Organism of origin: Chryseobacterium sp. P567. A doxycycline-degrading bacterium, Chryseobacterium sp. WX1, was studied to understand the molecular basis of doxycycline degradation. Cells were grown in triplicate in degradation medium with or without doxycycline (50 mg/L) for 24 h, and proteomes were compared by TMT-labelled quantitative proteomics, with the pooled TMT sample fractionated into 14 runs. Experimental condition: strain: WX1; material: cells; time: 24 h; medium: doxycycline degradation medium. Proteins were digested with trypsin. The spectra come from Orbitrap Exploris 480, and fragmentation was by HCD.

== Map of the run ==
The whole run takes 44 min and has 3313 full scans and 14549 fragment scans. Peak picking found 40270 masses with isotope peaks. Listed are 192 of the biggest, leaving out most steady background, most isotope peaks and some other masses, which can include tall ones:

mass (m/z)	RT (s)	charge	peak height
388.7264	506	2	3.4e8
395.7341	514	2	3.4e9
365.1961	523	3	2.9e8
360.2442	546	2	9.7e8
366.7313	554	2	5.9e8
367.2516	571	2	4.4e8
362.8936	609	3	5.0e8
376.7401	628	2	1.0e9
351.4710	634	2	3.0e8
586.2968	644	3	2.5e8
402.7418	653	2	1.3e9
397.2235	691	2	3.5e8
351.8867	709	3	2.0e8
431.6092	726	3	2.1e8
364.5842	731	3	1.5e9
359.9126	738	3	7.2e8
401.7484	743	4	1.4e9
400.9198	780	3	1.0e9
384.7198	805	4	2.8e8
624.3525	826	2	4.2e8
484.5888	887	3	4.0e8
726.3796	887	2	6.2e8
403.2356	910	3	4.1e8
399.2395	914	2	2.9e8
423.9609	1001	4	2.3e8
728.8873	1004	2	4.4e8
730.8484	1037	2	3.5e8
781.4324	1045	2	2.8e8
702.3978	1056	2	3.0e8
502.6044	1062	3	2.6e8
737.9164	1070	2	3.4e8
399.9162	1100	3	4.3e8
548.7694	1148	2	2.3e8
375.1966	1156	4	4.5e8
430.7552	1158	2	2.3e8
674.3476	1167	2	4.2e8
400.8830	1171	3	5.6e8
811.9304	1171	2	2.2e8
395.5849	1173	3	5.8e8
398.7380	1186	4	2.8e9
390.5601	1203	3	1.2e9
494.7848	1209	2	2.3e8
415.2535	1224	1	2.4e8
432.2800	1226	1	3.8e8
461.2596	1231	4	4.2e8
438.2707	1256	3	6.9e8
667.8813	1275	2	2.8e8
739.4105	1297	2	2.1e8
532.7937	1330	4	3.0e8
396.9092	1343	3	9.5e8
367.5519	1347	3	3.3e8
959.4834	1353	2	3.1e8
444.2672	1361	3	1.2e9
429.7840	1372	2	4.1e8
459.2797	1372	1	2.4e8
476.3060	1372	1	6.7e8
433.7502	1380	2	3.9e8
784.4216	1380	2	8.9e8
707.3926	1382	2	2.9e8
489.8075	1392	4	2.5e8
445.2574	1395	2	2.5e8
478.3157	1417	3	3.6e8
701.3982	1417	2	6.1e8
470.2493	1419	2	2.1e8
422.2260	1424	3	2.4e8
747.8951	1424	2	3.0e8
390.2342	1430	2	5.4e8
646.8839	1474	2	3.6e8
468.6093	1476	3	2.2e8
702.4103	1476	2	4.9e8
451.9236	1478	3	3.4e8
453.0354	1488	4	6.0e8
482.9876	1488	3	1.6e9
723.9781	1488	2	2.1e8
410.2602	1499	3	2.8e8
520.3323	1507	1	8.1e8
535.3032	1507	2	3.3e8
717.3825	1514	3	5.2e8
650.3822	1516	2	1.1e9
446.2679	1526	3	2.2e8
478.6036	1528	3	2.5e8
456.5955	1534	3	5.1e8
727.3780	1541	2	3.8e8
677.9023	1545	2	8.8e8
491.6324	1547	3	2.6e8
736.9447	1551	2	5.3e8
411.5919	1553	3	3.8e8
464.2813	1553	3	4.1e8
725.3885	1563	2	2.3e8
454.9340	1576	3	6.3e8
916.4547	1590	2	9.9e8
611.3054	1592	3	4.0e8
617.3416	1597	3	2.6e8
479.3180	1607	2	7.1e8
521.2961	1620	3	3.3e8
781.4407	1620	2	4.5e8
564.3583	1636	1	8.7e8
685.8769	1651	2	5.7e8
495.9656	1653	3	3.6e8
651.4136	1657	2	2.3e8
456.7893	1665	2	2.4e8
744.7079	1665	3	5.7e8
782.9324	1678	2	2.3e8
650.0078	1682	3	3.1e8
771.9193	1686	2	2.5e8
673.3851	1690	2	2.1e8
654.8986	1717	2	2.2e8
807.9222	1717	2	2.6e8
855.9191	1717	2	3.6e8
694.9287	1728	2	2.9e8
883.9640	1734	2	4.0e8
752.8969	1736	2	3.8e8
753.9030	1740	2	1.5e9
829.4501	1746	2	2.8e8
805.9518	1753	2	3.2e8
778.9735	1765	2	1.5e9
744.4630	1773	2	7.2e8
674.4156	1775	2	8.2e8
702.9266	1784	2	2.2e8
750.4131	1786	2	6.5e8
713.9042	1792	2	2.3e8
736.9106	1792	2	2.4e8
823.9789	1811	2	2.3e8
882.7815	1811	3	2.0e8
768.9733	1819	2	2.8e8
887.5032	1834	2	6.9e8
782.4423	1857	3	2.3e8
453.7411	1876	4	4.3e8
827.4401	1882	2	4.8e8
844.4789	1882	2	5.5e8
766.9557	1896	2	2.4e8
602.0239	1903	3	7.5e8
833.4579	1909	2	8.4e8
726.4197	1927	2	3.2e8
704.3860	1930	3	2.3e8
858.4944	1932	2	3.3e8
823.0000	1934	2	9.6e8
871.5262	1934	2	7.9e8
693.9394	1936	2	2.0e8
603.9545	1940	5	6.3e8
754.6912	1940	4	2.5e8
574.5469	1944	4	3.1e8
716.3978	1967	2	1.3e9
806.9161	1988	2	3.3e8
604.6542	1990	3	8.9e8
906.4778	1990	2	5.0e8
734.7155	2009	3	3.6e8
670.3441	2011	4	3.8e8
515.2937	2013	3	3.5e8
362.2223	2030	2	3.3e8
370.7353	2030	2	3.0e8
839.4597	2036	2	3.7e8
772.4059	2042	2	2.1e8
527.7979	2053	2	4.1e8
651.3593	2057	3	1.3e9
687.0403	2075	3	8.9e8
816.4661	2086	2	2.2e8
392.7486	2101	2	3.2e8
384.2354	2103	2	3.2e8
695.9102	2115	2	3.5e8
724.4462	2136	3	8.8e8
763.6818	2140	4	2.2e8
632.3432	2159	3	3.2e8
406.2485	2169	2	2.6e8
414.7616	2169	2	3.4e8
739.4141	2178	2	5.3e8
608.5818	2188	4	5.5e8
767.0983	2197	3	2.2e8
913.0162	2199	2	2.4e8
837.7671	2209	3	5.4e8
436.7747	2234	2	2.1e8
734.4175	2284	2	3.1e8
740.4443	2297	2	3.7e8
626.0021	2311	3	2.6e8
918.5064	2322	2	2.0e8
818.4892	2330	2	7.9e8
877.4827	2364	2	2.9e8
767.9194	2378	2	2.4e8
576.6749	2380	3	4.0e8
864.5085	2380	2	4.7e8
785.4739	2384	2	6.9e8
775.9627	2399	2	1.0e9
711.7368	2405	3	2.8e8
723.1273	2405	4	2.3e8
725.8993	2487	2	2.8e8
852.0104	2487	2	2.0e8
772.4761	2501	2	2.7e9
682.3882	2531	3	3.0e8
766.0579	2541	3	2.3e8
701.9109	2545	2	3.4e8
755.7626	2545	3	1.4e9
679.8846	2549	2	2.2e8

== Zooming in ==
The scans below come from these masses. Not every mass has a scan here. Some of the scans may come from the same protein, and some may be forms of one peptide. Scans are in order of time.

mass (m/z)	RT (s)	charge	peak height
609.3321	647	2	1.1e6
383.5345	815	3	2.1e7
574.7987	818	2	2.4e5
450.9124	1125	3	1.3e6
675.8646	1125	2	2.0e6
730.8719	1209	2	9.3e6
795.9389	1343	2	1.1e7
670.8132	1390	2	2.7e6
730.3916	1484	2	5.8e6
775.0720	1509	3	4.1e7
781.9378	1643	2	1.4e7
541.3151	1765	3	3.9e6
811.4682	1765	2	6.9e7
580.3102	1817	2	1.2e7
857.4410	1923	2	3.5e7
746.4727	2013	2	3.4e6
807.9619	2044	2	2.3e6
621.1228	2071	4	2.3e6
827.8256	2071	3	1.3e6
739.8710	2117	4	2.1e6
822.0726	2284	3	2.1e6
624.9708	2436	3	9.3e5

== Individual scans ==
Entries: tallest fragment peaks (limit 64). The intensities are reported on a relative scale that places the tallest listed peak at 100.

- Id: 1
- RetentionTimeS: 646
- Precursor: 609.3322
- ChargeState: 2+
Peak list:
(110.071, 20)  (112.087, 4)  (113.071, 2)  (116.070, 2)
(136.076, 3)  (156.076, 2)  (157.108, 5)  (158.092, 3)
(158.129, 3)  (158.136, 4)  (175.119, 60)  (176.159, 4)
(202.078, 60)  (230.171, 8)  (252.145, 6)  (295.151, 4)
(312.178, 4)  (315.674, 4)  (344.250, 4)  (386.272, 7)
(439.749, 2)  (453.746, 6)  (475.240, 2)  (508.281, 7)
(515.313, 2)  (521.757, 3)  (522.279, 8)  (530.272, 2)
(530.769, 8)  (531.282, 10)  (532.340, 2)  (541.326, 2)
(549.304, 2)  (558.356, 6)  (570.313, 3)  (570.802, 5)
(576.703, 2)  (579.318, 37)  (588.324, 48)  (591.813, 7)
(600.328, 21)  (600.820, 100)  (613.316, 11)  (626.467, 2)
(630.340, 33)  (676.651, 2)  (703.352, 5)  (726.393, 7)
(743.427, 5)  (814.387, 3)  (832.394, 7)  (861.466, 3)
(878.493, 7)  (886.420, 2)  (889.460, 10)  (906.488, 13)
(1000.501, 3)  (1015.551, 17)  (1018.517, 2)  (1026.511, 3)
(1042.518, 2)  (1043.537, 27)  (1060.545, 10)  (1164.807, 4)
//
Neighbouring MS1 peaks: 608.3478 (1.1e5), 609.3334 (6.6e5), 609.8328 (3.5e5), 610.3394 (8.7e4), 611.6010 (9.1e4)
What each peak is:
* 175.119 = y1+
* 312.178 = y2+
* 475.240 = y3+
* 588.324 = y4+
* 703.352 = y5+
* 832.394 = y6+
* 386.272 = b1+
* 515.313 = b2+
* 630.340 = b3+
* 743.427 = b4+
* 906.488 = b5+
* 453.746 = b5++
* 1043.537 = b6+
* 522.279 = b6++
* 157.108 = y1-H2O+
* 158.092 = y1-NH3+
* 295.151 = y2-NH3+
* 570.313 = y4-H2O+
* 814.387 = y6-H2O+
* 613.316 = b3-NH3+
* 726.393 = b4-NH3+
* 889.460 = b5-NH3+
* 1026.511 = b6-NH3+
* 878.493 = a5+
* 1015.551 = a6+
* 600.328 = precursor-H2O++
* 600.820 = precursor-NH3++
* 110.071 = imm(H)
* 112.087 = imm(R-NH3)
* 136.076 = imm(Y)
* 230.171 = intact tag
Sequence: [TMT6plex]-REDLYHR
Confidence: 0.99

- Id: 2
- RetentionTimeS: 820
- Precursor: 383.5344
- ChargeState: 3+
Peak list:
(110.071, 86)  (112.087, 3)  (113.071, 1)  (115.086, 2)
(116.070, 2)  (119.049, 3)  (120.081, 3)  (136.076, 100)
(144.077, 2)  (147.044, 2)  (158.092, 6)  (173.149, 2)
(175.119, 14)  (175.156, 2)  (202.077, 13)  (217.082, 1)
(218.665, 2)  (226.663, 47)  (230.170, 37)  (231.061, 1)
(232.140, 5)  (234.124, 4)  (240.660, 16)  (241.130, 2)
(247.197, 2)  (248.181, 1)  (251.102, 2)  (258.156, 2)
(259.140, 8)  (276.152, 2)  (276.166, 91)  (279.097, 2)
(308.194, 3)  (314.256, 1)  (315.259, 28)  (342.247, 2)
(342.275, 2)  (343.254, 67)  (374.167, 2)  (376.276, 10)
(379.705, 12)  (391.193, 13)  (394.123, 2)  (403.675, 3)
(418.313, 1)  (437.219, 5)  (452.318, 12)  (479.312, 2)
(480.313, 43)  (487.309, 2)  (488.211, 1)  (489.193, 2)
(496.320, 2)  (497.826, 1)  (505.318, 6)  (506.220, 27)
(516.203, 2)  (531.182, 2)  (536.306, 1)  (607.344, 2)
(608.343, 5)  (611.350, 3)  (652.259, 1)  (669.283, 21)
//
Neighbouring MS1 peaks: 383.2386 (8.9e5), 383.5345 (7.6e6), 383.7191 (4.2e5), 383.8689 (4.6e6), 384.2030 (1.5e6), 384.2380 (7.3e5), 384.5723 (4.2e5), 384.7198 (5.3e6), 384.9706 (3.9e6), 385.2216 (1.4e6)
What each peak is:
* 175.119 = y1+
* 276.166 = y2+
* 391.193 = y3+
* 506.220 = y4+
* 669.283 = y5+
* 403.675 = y6++
* 343.254 = b1+
* 480.313 = b2+
* 240.660 = b2++
* 379.705 = b4++
* 437.219 = b5++
* 158.092 = y1-NH3+
* 258.156 = y2-H2O+
* 259.140 = y2-NH3+
* 374.167 = y3-NH3+
* 488.211 = y4-H2O+
* 489.193 = y4-NH3+
* 652.259 = y5-NH3+
* 315.259 = a1+
* 452.318 = a2+
* 217.082 = internal DT
* 231.061 = internal DD
* 251.102 = internal YD-CO
* 279.097 = internal YD
* 394.123 = internal YDD
* 531.182 = internal HYDD
* 110.071 = imm(H)
* 112.087 = imm(R-NH3)
* 136.076 = imm(Y)
* 230.170 = intact tag
Sequence: [TMT6plex]-IHYDDTR
Confidence: 0.99

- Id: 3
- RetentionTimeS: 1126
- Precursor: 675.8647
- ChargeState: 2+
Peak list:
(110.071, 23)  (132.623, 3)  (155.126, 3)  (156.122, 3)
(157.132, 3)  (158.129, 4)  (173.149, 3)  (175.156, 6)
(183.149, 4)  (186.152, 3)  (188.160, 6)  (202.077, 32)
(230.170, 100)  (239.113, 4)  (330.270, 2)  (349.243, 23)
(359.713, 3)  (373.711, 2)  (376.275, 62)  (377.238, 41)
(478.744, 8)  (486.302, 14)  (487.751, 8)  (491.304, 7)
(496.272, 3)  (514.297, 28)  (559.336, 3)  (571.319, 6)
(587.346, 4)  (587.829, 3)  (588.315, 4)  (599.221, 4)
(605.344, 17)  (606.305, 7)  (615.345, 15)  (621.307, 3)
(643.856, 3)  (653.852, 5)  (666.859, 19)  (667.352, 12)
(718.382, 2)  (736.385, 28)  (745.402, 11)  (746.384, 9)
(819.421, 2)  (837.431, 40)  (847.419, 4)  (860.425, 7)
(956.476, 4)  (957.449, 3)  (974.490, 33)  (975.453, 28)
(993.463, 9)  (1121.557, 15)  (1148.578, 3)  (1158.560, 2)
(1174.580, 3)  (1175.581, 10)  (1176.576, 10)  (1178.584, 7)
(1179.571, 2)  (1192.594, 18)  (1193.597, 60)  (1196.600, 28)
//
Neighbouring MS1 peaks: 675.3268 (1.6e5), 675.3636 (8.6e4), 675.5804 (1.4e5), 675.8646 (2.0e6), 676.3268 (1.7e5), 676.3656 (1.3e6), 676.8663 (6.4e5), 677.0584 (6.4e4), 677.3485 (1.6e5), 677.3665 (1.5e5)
What each peak is:
* 376.275 = y1+
* 491.304 = y2+
* 605.344 = y3+
* 736.385 = y4+
* 837.431 = y5+
* 974.490 = y6+
* 487.751 = y6++
* 377.238 = b1+
* 514.297 = b2+
* 615.345 = b3+
* 746.384 = b4+
* 860.425 = b5+
* 975.453 = b6+
* 588.315 = y3-NH3+
* 819.421 = y5-H2O+
* 956.476 = y6-H2O+
* 478.744 = y6-H2O++
* 957.449 = b6-H2O+
* 349.243 = a1+
* 486.302 = a2+
* 587.346 = a3+
* 666.859 = precursor-H2O++
* 667.352 = precursor-NH3++
* 239.113 = internal HT
* 110.071 = imm(H)
* 230.170 = intact tag
Sequence: [TMT6plex]-FHTMNDK[TMT6plex]
Confidence: 0.95

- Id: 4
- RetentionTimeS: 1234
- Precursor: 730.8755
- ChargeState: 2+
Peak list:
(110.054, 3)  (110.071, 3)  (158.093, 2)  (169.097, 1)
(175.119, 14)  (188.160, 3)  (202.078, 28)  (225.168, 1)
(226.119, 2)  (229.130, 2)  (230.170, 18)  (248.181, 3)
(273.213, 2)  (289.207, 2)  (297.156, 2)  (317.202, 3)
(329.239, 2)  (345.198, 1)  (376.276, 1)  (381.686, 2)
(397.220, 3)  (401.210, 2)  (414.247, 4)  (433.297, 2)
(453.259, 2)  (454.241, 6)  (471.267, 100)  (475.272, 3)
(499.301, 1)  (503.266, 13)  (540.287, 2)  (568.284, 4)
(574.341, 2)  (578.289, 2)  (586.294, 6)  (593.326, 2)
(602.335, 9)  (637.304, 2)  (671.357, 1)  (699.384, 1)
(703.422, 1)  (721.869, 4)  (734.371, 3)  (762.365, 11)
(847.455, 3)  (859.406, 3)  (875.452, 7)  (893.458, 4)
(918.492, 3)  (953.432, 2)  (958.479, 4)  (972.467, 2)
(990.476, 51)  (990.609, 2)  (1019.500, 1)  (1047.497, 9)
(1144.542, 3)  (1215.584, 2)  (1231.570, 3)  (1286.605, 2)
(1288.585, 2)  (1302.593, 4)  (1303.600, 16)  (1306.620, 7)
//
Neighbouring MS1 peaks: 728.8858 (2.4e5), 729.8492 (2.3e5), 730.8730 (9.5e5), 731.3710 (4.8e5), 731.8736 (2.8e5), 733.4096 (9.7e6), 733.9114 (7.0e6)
What each peak is:
* 175.119 = y1+
* 414.247 = y4+
* 471.267 = y5+
* 586.294 = y6+
* 699.384 = y7+
* 859.406 = y8+
* 958.479 = y9+
* 317.202 = b1+
* 503.266 = b3+
* 602.335 = b4+
* 762.365 = b5+
* 875.452 = b6+
* 990.476 = b7+
* 1047.497 = b8+
* 1144.542 = b9+
* 1215.584 = b10+
* 158.093 = y1-NH3+
* 229.130 = y2-NH3+
* 397.220 = y4-NH3+
* 454.241 = y5-NH3+
* 972.467 = b7-H2O+
* 289.207 = a1+
* 475.272 = a3+
* 574.341 = a4+
* 734.371 = a5+
* 847.455 = a6+
* 1019.500 = a8+
* 721.869 = precursor-H2O++
* 169.097 = internal PA
* 226.119 = internal GPA
* 297.156 = internal GPAA
* 230.170 = intact tag
Sequence: [TMT6plex]-SGEVC[Carbamidomethyl]LN[Deamidated]GPAAR
Confidence: 0.90

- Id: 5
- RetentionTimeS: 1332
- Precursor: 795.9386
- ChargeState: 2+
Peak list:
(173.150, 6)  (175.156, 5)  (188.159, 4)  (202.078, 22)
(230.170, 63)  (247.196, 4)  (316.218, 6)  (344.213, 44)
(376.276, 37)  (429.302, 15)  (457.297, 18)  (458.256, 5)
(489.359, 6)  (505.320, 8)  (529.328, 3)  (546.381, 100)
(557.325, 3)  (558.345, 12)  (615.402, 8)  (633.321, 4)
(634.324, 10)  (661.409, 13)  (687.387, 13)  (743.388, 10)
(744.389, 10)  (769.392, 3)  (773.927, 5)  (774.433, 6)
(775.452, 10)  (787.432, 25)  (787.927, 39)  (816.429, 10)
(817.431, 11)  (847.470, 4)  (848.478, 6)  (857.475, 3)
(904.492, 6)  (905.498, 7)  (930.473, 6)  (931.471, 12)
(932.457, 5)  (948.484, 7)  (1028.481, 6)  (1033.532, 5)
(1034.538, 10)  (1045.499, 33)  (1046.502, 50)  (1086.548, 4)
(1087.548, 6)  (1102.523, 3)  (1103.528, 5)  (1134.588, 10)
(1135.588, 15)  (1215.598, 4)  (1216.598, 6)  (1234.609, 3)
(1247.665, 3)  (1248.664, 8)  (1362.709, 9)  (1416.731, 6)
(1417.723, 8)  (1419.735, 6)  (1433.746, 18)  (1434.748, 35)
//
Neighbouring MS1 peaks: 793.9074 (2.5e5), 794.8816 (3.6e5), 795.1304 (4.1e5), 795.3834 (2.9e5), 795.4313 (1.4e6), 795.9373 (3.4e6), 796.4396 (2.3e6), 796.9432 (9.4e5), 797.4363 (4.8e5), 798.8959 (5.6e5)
What each peak is:
* 376.276 = y1+
* 489.359 = y2+
* 546.381 = y3+
* 661.409 = y4+
* 775.452 = y5+
* 904.492 = y6+
* 1033.532 = y7+
* 1134.588 = y8+
* 1247.665 = y9+
* 344.213 = b1+
* 457.297 = b2+
* 558.345 = b3+
* 687.387 = b4+
* 816.429 = b5+
* 930.473 = b6+
* 1045.499 = b7+
* 1102.523 = b8+
* 1215.598 = b9+
* 1028.481 = b7-NH3+
* 316.218 = a1+
* 429.302 = a2+
* 787.432 = precursor-NH3++
* 230.170 = intact tag
* 787.927 = precursor-NH3++ M+1
* 1216.598 = b9+ M+1
Sequence: [TMT6plex]-NITEENN[Deamidated]GIK[TMT6plex]
Confidence: 0.99

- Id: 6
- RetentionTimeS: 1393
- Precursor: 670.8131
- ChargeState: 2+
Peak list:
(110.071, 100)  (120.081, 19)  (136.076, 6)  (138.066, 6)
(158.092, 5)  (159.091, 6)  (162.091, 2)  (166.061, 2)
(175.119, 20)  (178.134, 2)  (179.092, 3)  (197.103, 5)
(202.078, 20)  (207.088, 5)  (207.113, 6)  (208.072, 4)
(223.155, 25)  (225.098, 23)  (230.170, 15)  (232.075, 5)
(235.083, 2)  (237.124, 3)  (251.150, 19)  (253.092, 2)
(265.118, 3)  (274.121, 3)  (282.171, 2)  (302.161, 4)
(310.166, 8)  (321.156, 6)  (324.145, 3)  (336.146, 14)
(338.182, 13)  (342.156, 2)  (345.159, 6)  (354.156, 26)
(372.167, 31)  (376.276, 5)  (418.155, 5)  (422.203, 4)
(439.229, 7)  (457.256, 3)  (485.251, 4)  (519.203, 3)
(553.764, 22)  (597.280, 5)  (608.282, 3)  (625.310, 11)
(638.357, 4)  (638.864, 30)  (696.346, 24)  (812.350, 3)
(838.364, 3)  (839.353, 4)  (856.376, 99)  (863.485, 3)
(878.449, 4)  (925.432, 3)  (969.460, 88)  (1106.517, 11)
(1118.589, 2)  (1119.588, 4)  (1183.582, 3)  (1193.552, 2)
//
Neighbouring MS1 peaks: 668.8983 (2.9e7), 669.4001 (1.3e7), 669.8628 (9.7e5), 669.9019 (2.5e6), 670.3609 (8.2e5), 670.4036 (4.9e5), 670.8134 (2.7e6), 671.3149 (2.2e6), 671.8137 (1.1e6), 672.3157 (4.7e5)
What each peak is:
* 175.119 = y1+
* 338.182 = y2+
* 439.229 = y3+
* 625.310 = y4+
* 696.346 = y5+
* 856.376 = y6+
* 969.460 = y7+
* 1106.517 = y8+
* 553.764 = y8++
* 1193.552 = y9+
* 597.280 = y9++
* 372.167 = b3+
* 485.251 = b4+
* 158.092 = y1-NH3+
* 321.156 = y2-NH3+
* 422.203 = y3-NH3+
* 608.282 = y4-NH3+
* 838.364 = y6-H2O+
* 839.353 = y6-NH3+
* 354.156 = b3-H2O+
* 207.113 = a2+
* 457.256 = a4+
* 197.103 = internal SH-CO
* 207.088 = internal SH-H2O
* 223.155 = internal HL-CO
* 225.098 = internal SH
* 232.075 = internal C[Carbamidomethyl]A
* 237.124 = internal TY-CO
* 251.150 = internal HL
* 265.118 = internal TY
* 274.121 = internal LC[Carbamidomethyl]
* 345.159 = internal LC[Carbamidomethyl]A
* 418.155 = internal C[Carbamidomethyl]AW
* 519.203 = internal C[Carbamidomethyl]AWT
* 110.071 = imm(H)
* 120.081 = imm(F)
* 136.076 = imm(Y)
* 159.091 = imm(W)
Sequence: FSHLC[Carbamidomethyl]AWTYR
Confidence: 0.99

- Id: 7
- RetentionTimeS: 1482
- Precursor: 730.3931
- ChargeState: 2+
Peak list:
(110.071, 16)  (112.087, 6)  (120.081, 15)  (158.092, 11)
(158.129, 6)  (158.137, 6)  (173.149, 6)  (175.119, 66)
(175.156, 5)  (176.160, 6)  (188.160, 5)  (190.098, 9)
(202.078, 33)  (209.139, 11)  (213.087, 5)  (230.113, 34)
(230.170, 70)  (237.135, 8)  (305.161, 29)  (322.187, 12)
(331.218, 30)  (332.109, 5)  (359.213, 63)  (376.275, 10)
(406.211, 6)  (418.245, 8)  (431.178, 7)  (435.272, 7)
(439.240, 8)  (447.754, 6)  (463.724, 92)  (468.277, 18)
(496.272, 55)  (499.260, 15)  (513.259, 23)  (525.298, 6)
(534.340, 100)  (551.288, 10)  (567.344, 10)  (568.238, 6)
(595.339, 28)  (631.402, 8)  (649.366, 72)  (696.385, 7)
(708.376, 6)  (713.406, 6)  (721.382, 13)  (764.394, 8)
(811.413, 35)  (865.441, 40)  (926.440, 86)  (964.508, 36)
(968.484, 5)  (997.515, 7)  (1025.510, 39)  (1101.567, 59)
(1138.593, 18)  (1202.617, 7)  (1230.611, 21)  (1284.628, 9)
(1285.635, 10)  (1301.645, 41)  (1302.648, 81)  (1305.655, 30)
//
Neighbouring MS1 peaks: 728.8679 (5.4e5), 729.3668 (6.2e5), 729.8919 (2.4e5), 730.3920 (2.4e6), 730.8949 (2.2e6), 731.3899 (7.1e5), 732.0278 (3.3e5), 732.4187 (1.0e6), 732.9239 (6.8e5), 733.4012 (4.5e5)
What each peak is:
* 175.119 = y1+
* 322.187 = y2+
* 435.272 = y3+
* 534.340 = y4+
* 649.366 = y5+
* 764.394 = y6+
* 865.441 = y7+
* 964.508 = y8+
* 1101.567 = y9+
* 551.288 = y9++
* 359.213 = b1+
* 496.272 = b2+
* 595.339 = b3+
* 696.385 = b4+
* 811.413 = b5+
* 406.211 = b5++
* 926.440 = b6+
* 463.724 = b6++
* 1025.510 = b7+
* 513.259 = b7++
* 1138.593 = b8+
* 158.092 = y1-NH3+
* 305.161 = y2-NH3+
* 418.245 = y3-NH3+
* 331.218 = a1+
* 468.277 = a2+
* 567.344 = a3+
* 997.515 = a7+
* 721.382 = precursor-H2O++
* 209.139 = internal HV-CO
* 237.135 = internal HV
* 332.109 = internal TDD
* 431.178 = internal VTDD
* 110.071 = imm(H)
* 112.087 = imm(R-NH3)
* 120.081 = imm(F)
* 230.170 = intact tag
Sequence: [TMT6plex]-EHVTDDVIFR
Confidence: 0.99

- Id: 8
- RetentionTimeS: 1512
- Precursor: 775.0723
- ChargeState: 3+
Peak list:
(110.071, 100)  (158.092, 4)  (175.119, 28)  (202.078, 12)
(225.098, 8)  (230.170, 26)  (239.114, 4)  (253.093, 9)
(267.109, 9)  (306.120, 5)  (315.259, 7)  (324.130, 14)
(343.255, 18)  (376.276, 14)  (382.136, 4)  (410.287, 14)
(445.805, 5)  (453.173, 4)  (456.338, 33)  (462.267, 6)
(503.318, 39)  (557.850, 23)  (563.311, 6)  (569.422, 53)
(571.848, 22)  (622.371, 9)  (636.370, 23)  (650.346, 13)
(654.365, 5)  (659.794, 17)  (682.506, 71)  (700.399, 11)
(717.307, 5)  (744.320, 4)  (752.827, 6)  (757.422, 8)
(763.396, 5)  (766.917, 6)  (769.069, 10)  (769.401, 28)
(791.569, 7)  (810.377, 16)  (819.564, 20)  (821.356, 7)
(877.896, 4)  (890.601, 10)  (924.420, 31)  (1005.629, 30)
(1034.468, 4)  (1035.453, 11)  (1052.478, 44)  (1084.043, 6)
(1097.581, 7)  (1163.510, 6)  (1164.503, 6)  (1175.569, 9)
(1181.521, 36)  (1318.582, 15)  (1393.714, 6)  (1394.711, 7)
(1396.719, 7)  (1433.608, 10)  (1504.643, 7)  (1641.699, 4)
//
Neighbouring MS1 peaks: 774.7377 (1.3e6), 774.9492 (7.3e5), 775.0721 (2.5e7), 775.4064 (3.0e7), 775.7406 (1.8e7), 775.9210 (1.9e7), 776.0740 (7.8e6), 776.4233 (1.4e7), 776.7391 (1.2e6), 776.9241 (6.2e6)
What each peak is:
* 175.119 = y1+
* 462.267 = y4+
* 563.311 = y5+
* 650.346 = y6+
* 810.377 = y7+
* 924.420 = y8+
* 1052.478 = y9+
* 1181.521 = y10+
* 1318.582 = y11+
* 659.794 = y11++
* 1433.608 = y12+
* 717.307 = y12++
* 1504.643 = y13+
* 752.827 = y13++
* 1641.699 = y14+
* 821.356 = y14++
* 877.896 = y15++
* 343.255 = b1+
* 456.338 = b2+
* 569.422 = b3+
* 682.506 = b4+
* 819.564 = b5+
* 410.287 = b5++
* 890.601 = b6+
* 445.805 = b6++
* 1005.629 = b7+
* 503.318 = b7++
* 571.848 = b8++
* 636.370 = b9++
* 700.399 = b10++
* 757.422 = b11++
* 158.092 = y1-NH3+
* 1034.468 = y9-H2O+
* 1035.453 = y9-NH3+
* 1163.510 = y10-H2O+
* 1164.503 = y10-NH3+
* 744.320 = y13-NH3++
* 315.259 = a1+
* 791.569 = a5+
* 769.069 = precursor-H2O+++
* 769.401 = precursor-NH3+++
* 225.098 = internal DH-CO
* 239.114 = internal HE-CO
* 253.093 = internal DH
* 267.109 = internal HE
* 324.130 = internal HAD
* 382.136 = internal DHE
* 453.173 = internal ADHE
* 110.071 = imm(H)
* 230.170 = intact tag
Sequence: [TMT6plex]-LLILHADHEQNC[Carbamidomethyl]STSTVR
Confidence: 0.99

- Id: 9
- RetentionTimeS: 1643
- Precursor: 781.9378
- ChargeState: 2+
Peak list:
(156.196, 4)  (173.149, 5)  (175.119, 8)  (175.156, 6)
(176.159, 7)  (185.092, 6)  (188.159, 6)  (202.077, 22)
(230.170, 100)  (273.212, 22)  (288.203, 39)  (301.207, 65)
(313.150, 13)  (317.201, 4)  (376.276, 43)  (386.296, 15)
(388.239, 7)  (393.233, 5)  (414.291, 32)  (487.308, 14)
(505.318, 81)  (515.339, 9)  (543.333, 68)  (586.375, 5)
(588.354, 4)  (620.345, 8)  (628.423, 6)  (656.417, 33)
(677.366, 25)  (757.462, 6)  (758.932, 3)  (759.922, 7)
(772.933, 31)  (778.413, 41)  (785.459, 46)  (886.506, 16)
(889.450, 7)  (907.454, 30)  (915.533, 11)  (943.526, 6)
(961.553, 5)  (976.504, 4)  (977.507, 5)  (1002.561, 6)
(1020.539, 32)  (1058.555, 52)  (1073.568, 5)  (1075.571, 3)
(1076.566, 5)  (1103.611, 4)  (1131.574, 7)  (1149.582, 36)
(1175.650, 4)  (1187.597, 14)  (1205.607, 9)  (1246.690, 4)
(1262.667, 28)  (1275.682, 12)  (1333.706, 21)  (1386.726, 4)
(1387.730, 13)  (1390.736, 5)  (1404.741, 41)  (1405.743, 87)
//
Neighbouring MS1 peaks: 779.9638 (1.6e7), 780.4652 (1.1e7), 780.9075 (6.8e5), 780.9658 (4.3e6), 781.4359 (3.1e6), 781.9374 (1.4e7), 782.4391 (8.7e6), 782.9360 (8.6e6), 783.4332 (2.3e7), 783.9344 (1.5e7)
What each peak is:
* 376.276 = y1+
* 505.318 = y2+
* 620.345 = y3+
* 677.366 = y4+
* 778.413 = y5+
* 907.454 = y6+
* 1020.539 = y7+
* 1149.582 = y8+
* 1262.667 = y9+
* 301.207 = b1+
* 414.291 = b2+
* 543.333 = b3+
* 656.417 = b4+
* 785.459 = b5+
* 886.506 = b6+
* 943.526 = b7+
* 1058.555 = b8+
* 1187.597 = b9+
* 487.308 = y2-H2O+
* 889.450 = y6-H2O+
* 1131.574 = y8-H2O+
* 273.212 = a1+
* 386.296 = a2+
* 515.339 = a3+
* 628.423 = a4+
* 757.462 = a5+
* 915.533 = a7+
* 772.933 = precursor-H2O++
* 230.170 = intact tag
Sequence: [TMT6plex]-AIELETGDEK[TMT6plex]
Confidence: 0.99

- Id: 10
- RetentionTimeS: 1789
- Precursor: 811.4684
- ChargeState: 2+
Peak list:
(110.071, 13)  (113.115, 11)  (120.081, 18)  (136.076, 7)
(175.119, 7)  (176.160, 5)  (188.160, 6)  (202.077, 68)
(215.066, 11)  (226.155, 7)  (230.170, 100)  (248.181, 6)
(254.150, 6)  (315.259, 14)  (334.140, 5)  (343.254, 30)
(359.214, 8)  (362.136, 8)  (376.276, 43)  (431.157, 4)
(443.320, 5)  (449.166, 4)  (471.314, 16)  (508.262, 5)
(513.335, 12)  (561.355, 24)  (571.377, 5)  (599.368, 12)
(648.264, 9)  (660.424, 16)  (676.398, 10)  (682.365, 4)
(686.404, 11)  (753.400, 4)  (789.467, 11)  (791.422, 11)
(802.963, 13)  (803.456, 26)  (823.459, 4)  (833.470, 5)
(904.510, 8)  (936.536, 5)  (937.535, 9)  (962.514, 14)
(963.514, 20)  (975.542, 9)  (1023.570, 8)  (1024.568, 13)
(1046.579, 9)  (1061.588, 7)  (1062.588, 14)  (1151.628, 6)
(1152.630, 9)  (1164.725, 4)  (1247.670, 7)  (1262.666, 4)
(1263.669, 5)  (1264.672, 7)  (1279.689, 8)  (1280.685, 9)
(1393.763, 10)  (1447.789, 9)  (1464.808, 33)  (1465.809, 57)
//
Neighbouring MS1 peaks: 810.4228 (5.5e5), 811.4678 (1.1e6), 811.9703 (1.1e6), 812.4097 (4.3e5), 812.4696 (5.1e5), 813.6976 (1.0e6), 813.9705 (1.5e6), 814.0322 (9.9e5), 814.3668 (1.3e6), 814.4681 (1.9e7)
What each peak is:
* 376.276 = y1+
* 561.355 = y3+
* 660.424 = y4+
* 789.467 = y5+
* 936.536 = y6+
* 1023.570 = y7+
* 1151.628 = y8+
* 1279.689 = y9+
* 343.254 = b1+
* 471.314 = b2+
* 599.368 = b3+
* 686.404 = b4+
* 833.470 = b5+
* 962.514 = b6+
* 1061.588 = b7+
* 1262.666 = y9-NH3+
* 315.259 = a1+
* 443.320 = a2+
* 571.377 = a3+
* 802.963 = precursor-NH3++
* 120.081 = imm(F)
* 230.170 = intact tag
* 1263.669 = y9-NH3+ M+1
* 1264.672 = y9-NH3+ M+2
* 1280.685 = y9+ M+1
Sequence: [TMT6plex]-LQQSFEVGQK[TMT6plex]
Confidence: 0.99

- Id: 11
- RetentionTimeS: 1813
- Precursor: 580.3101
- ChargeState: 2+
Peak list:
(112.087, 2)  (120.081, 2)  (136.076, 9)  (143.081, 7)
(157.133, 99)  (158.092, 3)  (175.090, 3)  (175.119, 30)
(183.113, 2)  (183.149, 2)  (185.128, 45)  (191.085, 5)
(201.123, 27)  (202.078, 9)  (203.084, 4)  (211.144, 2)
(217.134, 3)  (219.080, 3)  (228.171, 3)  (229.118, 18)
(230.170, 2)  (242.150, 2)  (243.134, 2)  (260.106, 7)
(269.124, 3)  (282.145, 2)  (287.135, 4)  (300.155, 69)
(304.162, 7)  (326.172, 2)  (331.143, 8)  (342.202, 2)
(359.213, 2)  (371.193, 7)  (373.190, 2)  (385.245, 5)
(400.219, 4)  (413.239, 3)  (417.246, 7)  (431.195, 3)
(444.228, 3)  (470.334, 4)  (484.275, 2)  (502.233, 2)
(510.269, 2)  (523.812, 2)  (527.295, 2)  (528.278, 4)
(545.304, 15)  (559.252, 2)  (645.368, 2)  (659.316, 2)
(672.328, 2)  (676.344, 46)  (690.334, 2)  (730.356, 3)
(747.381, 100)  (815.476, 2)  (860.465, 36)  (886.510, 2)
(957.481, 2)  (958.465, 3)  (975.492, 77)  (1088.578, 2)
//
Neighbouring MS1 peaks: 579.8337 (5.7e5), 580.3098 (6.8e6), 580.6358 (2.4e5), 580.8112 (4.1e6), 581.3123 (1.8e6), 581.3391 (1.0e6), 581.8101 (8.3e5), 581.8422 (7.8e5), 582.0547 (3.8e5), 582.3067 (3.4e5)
What each peak is:
* 175.119 = y1+
* 304.162 = y2+
* 417.246 = y3+
* 545.304 = y4+
* 676.344 = y5+
* 747.381 = y6+
* 860.465 = y7+
* 975.492 = y8+
* 1088.578 = y9+
* 185.128 = b2+
* 300.155 = b3+
* 413.239 = b4+
* 484.275 = b5+
* 158.092 = y1-NH3+
* 287.135 = y2-NH3+
* 400.219 = y3-NH3+
* 527.295 = y4-H2O+
* 528.278 = y4-NH3+
* 659.316 = y5-NH3+
* 730.356 = y6-NH3+
* 957.481 = y8-H2O+
* 958.465 = y8-NH3+
* 282.145 = b3-H2O+
* 157.133 = a2+
* 385.245 = a4+
* 175.090 = internal AM-CO
* 201.123 = internal LD-CO
* 203.084 = internal AM
* 229.118 = internal LD
* 242.150 = internal QL
* 243.134 = internal LE
* 260.106 = internal MQ
* 331.143 = internal AMQ
* 342.202 = internal LDI
* 371.193 = internal QLE
* 373.190 = internal MQL
* 431.195 = internal DIAM
* 444.228 = internal IAMQ
* 502.233 = internal MQLE
* 112.087 = imm(R-NH3)
Sequence: ALDIAMQLER
Confidence: 0.99

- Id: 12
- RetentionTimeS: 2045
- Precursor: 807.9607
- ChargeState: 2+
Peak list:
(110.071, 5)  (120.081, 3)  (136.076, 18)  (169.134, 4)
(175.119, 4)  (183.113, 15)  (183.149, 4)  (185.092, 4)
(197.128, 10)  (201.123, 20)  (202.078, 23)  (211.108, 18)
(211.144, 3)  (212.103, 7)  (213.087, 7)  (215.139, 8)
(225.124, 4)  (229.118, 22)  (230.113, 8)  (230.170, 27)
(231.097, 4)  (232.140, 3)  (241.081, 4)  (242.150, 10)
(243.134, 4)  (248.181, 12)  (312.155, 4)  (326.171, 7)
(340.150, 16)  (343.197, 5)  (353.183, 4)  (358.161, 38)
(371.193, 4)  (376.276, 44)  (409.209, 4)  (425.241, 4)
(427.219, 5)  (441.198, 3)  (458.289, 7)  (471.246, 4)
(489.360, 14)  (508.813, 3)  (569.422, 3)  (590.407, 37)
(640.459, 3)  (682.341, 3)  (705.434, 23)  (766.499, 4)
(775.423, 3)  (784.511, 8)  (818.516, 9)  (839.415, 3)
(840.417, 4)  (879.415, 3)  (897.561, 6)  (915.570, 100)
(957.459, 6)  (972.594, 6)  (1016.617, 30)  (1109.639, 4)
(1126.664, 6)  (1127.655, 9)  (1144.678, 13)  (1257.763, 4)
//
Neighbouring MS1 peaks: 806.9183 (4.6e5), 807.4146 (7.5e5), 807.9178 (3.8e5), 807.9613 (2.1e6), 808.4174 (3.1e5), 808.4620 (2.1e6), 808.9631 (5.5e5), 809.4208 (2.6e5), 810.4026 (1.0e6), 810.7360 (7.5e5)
What each peak is:
* 376.276 = y1+
* 489.360 = y2+
* 590.407 = y3+
* 705.434 = y4+
* 818.516 = y5+
* 915.570 = y6+
* 458.289 = y6++
* 1016.617 = y7+
* 508.813 = y7++
* 1144.678 = y8+
* 1257.763 = y9+
* 229.118 = b2+
* 358.161 = b3+
* 471.246 = b4+
* 897.561 = y6-H2O+
* 1126.664 = y8-H2O+
* 1127.655 = y8-NH3+
* 211.108 = b2-H2O+
* 340.150 = b3-H2O+
* 682.341 = b6-H2O+
* 201.123 = a2+
* 183.149 = internal PL-CO
* 197.128 = internal TI-H2O
* 211.144 = internal PL
* 212.103 = internal QT-H2O
* 215.139 = internal TI
* 225.124 = internal EI-H2O
* 230.113 = internal QT
* 242.150 = internal IQ
* 243.134 = internal EI
* 326.171 = internal PLD
* 343.197 = internal IQT
* 353.183 = internal EIQ-H2O
* 371.193 = internal EIQ
* 427.219 = internal TPLD
* 230.170 = intact tag
Sequence: EVEIQTPLDTIK[TMT6plex]
Confidence: 0.99

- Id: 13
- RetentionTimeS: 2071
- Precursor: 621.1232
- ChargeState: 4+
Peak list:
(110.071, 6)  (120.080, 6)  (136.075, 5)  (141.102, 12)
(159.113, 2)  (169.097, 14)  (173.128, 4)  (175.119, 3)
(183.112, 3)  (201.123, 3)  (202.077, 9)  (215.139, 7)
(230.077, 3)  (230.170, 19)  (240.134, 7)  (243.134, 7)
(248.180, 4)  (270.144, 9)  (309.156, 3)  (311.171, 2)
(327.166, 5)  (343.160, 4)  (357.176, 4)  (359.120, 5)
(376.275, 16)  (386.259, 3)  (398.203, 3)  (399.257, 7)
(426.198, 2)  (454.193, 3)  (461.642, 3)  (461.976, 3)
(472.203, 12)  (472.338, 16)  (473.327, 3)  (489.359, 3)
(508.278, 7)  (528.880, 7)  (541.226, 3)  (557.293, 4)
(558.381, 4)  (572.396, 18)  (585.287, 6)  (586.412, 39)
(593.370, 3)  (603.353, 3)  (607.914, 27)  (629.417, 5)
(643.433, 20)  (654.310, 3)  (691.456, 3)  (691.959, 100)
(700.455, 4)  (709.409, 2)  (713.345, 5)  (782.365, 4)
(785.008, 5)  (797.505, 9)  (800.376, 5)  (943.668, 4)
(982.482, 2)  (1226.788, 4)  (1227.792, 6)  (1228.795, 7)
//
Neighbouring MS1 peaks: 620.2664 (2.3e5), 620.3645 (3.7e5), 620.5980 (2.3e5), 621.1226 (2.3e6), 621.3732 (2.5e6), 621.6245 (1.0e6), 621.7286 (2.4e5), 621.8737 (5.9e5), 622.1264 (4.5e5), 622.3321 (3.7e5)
What each peak is:
* 376.275 = y1+
* 489.359 = y2+
* 586.412 = y3+
* 943.668 = y4+
* 472.338 = y4++
* 528.880 = y5++
* 572.396 = y6++
* 607.914 = y7++
* 643.433 = y8++
* 691.959 = y9++
* 461.642 = y9+++
* 785.008 = y11++
* 243.134 = b2+
* 357.176 = b3+
* 472.203 = b4+
* 585.287 = b5+
* 713.345 = b6+
* 800.376 = b7+
* 454.193 = b4-H2O+
* 782.365 = b7-H2O+
* 982.482 = b9-H2O+
* 215.139 = a2+
* 557.293 = a5+
* 141.102 = internal PA-CO
* 169.097 = internal PA
* 173.128 = internal SI-CO
* 183.112 = internal SI-H2O
* 201.123 = internal SI
* 230.077 = internal ND
* 240.134 = internal PAA
* 327.166 = internal PAAS
* 343.160 = internal NDI
* 359.120 = internal END
* 558.381 = internal SIK[TMT6plex]
* 629.417 = internal ASIK[TMT6plex]
* 797.505 = internal PAASIK[TMT6plex]
* 230.170 = intact tag
* 461.976 = y9+++ M+1
Sequence: IENDIQSISVPAASIK[TMT6plex]PIK[TMT6plex]
Confidence: 0.99

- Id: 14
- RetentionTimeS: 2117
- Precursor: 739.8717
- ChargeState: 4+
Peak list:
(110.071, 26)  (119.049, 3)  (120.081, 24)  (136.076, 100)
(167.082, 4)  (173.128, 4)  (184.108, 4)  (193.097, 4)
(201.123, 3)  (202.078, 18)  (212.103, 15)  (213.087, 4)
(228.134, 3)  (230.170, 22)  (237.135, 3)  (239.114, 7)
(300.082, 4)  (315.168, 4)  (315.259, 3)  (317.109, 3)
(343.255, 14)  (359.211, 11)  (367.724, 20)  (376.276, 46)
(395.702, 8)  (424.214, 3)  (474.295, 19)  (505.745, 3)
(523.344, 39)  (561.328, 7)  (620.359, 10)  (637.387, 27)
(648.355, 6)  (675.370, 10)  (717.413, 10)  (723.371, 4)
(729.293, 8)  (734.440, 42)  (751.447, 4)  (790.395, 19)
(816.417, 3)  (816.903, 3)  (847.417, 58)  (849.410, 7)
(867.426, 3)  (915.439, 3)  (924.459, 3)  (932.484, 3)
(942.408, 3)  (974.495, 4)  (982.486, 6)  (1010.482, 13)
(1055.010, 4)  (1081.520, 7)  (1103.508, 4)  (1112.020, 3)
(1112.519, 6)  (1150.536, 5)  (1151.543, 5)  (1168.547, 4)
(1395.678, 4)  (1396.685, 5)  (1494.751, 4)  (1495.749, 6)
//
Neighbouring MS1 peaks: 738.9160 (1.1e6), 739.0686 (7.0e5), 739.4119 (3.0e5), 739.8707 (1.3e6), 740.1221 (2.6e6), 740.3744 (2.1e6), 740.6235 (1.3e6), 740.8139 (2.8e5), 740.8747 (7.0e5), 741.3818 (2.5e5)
What each peak is:
* 376.276 = y1+
* 523.344 = y2+
* 637.387 = y3+
* 734.440 = y4+
* 367.724 = y4++
* 343.255 = b1+
* 474.295 = b2+
* 561.328 = b3+
* 675.370 = b4+
* 790.395 = b5+
* 847.417 = b6+
* 1010.482 = b7+
* 1081.520 = b8+
* 1168.547 = b9+
* 1395.678 = b11+
* 1494.751 = b12+
* 1112.020 = b18++
* 620.359 = y3-NH3+
* 717.413 = y4-NH3+
* 359.211 = y4-NH3++
* 1150.536 = b9-H2O+
* 915.439 = b15-NH3++
* 1103.508 = b18-NH3++
* 315.259 = a1+
* 982.486 = a7+
* 173.128 = internal SL-CO
* 184.108 = internal PN-CO
* 201.123 = internal SL
* 212.103 = internal PN
* 213.087 = internal DP
* 228.134 = internal LN
* 237.135 = internal VH
* 239.114 = internal HT
* 315.168 = internal SLN
* 317.109 = internal SND
* 110.071 = imm(H)
* 120.081 = imm(F)
* 136.076 = imm(Y)
* 230.170 = intact tag
* 1112.519 = b18++ M+1
* 1151.543 = b9-H2O+ M+1
* 1396.685 = b11+ M+1
* 1495.749 = b12+ M+1
Sequence: [TMT6plex]-LMSNDGYASLNVHTNFNDPNFK[TMT6plex]
Confidence: 0.99

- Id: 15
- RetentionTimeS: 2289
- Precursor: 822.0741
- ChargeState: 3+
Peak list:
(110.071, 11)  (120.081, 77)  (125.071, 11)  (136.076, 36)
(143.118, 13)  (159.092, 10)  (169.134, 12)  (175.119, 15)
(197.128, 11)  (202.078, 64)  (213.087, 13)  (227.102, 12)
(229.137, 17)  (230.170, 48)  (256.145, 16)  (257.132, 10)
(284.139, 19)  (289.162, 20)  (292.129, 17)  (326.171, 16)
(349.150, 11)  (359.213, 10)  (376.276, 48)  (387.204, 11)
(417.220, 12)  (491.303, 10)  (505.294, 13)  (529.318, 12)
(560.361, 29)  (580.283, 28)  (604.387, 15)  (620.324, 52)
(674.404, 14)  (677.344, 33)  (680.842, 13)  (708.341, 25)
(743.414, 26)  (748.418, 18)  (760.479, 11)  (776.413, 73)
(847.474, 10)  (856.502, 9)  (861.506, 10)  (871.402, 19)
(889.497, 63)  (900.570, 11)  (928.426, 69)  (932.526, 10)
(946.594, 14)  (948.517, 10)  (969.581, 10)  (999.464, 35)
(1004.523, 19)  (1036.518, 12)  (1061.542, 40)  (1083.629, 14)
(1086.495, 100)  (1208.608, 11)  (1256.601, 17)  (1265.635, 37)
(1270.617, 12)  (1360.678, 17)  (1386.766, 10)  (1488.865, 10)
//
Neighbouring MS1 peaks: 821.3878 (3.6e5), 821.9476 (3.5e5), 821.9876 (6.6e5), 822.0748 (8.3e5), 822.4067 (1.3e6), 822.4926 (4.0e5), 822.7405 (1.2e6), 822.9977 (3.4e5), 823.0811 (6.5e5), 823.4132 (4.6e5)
What each peak is:
* 175.119 = y1+
* 289.162 = y3+
* 417.220 = y4+
* 580.283 = y5+
* 708.341 = y6+
* 871.402 = y7+
* 928.426 = y8+
* 999.464 = y9+
* 1086.495 = y10+
* 1256.601 = y12+
* 505.294 = b2+
* 620.324 = b3+
* 677.344 = b4+
* 776.413 = b5+
* 889.497 = b6+
* 1004.523 = b7+
* 1061.542 = b8+
* 1208.608 = b9+
* 1265.635 = b10+
* 748.418 = a5+
* 861.506 = a6+
* 292.129 = internal YQ
* 349.150 = internal GYQ
* 120.081 = imm(F)
* 136.076 = imm(Y)
* 230.170 = intact tag
Sequence: [TMT6plex]-FQN[Deamidated]GVLN[Deamidated]GFGISAGYQYQGGR
Confidence: 0.99

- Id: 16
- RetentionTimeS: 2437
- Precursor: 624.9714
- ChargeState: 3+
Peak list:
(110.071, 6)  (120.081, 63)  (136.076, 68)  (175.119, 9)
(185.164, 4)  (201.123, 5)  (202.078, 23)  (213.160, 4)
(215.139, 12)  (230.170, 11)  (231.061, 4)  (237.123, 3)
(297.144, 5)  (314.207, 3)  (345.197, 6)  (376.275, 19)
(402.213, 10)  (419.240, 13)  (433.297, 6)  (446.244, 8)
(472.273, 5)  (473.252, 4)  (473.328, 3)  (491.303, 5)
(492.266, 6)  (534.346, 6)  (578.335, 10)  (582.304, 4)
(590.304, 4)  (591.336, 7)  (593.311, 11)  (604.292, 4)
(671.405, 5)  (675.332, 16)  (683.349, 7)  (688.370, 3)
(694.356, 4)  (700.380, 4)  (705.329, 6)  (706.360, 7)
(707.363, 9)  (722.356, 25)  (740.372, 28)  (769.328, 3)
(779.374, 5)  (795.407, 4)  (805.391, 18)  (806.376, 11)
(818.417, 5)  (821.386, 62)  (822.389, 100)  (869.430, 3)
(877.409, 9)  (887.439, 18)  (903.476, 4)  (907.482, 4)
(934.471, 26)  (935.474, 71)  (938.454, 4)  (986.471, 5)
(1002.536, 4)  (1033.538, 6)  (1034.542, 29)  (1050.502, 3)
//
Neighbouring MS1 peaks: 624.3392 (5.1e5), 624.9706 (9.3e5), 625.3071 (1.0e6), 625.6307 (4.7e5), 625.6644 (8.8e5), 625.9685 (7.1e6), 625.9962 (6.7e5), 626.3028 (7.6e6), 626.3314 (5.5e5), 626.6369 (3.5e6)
What each peak is:
* 175.119 = y1+
* 769.328 = y6+
* 473.252 = b2+
* 604.292 = b3+
* 675.332 = b4+
* 806.376 = b5+
* 877.409 = b6+
* 590.304 = y5-CH4SO+
* 705.329 = y6-CH4SO+
* 818.417 = y7-CH4SO+
* 1002.536 = y9-CH4SO+
* 120.081 = imm(F)
* 230.170 = intact tag
Sequence: [TMT6plex]-NEMAMAIIDFM[Oxidation]GQR at M+1
Confidence: 0.30

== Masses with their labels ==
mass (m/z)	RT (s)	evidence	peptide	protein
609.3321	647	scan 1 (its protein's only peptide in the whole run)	[TMT6plex]-REDLYHR	Sigma-54-dependent Fis family transcriptional regulator (A0A411DTI8) (rests on one peptide)
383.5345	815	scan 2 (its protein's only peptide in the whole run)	[TMT6plex]-IHYDDTR	M23 family metallopeptidase (A0A411DNU4) (rests on one peptide)
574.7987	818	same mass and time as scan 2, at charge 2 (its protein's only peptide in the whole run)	[TMT6plex]-IHYDDTR	M23 family metallopeptidase (A0A411DNU4) (rests on one peptide)
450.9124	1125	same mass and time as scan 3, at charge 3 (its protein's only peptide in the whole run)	[TMT6plex]-FHTMNDK[TMT6plex]	Outer membrane protein assembly factor (A0A411DTM6) (rests on one peptide)
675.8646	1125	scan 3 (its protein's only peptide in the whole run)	[TMT6plex]-FHTMNDK[TMT6plex]	Outer membrane protein assembly factor (A0A411DTM6) (rests on one peptide)
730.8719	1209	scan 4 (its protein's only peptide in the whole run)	[TMT6plex]-SGEVC[Carbamidomethyl]LN[Deamidated]GPAAR	panD (rests on one peptide)
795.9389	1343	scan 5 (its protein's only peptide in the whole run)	[TMT6plex]-NITEENN[Deamidated]GIK[TMT6plex]	Peptidase M23 (A0AAD0YZ06) (rests on one peptide)
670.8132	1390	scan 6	FSHLC[Carbamidomethyl]AWTYR	Citrate synthase (A0A1Z3W7E1)
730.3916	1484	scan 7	[TMT6plex]-EHVTDDVIFR	DUF4290 domain-containing protein (A0A411DK45)
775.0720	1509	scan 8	[TMT6plex]-LLILHADHEQNC[Carbamidomethyl]STSTVR	Citrate synthase (A0A1Z3W7E1)
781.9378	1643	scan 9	[TMT6plex]-AIELETGDEK[TMT6plex]	DUF4290 domain-containing protein (A0A411DK45)
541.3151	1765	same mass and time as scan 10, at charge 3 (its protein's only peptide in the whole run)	[TMT6plex]-LQQSFEVGQK[TMT6plex]	Periplasmic heavy metal sensor (A0A0N0ZTV9) (rests on one peptide)
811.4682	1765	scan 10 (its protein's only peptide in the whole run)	[TMT6plex]-LQQSFEVGQK[TMT6plex]	Periplasmic heavy metal sensor (A0A0N0ZTV9) (rests on one peptide)
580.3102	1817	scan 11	ALDIAMQLER	Citrate synthase (A0A1Z3W7E1)
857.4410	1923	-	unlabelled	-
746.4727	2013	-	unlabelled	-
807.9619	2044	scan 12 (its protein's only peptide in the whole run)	EVEIQTPLDTIK[TMT6plex]	Uracil phosphoribosyltransferase (A0A411DK23) (rests on one peptide)
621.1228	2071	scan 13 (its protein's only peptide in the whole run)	IENDIQSISVPAASIK[TMT6plex]PIK[TMT6plex]	Uncharacterized protein (A0A411DT48) (rests on one peptide)
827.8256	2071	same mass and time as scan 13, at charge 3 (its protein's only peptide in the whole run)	IENDIQSISVPAASIK[TMT6plex]PIK[TMT6plex]	Uncharacterized protein (A0A411DT48) (rests on one peptide)
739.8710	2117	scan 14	[TMT6plex]-LMSNDGYASLNVHTNFNDPNFK[TMT6plex]	TonB-dependent siderophore receptor (A0A411DSC4)
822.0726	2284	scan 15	[TMT6plex]-FQN[Deamidated]GVLN[Deamidated]GFGISAGYQYQGGR	TonB-dependent siderophore receptor (A0A411DSC4)
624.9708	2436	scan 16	[TMT6plex]-NEMAMAIIDFM[Oxidation]GQR at M+1 (only a guess)	DUF4290 domain-containing protein (A0A411DK45), if the peptide is right

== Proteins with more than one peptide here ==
- Scans 6, 8 and 11: 3 peptides of Citrate synthase (EG352_17360, A0A1Z3W7E1, Chryseobacterium indologenes). These scans cover residues 169-178, 223-240 and 337-346 of its 428 residues.
- Scans 7 and 9: 2 peptides of DUF4290 domain-containing protein (EU348_05755, A0A411DK45, Chryseobacterium indologenes). These scans cover residues 119-128 and 149-158 of its 220 residues. Scan 16 may belong here too.
- Scans 14 and 15: 2 peptides of TonB-dependent siderophore receptor (EU348_19685, A0A411DSC4, Chryseobacterium indologenes). These scans cover residues 255-276 and 624-644 of its 718 residues.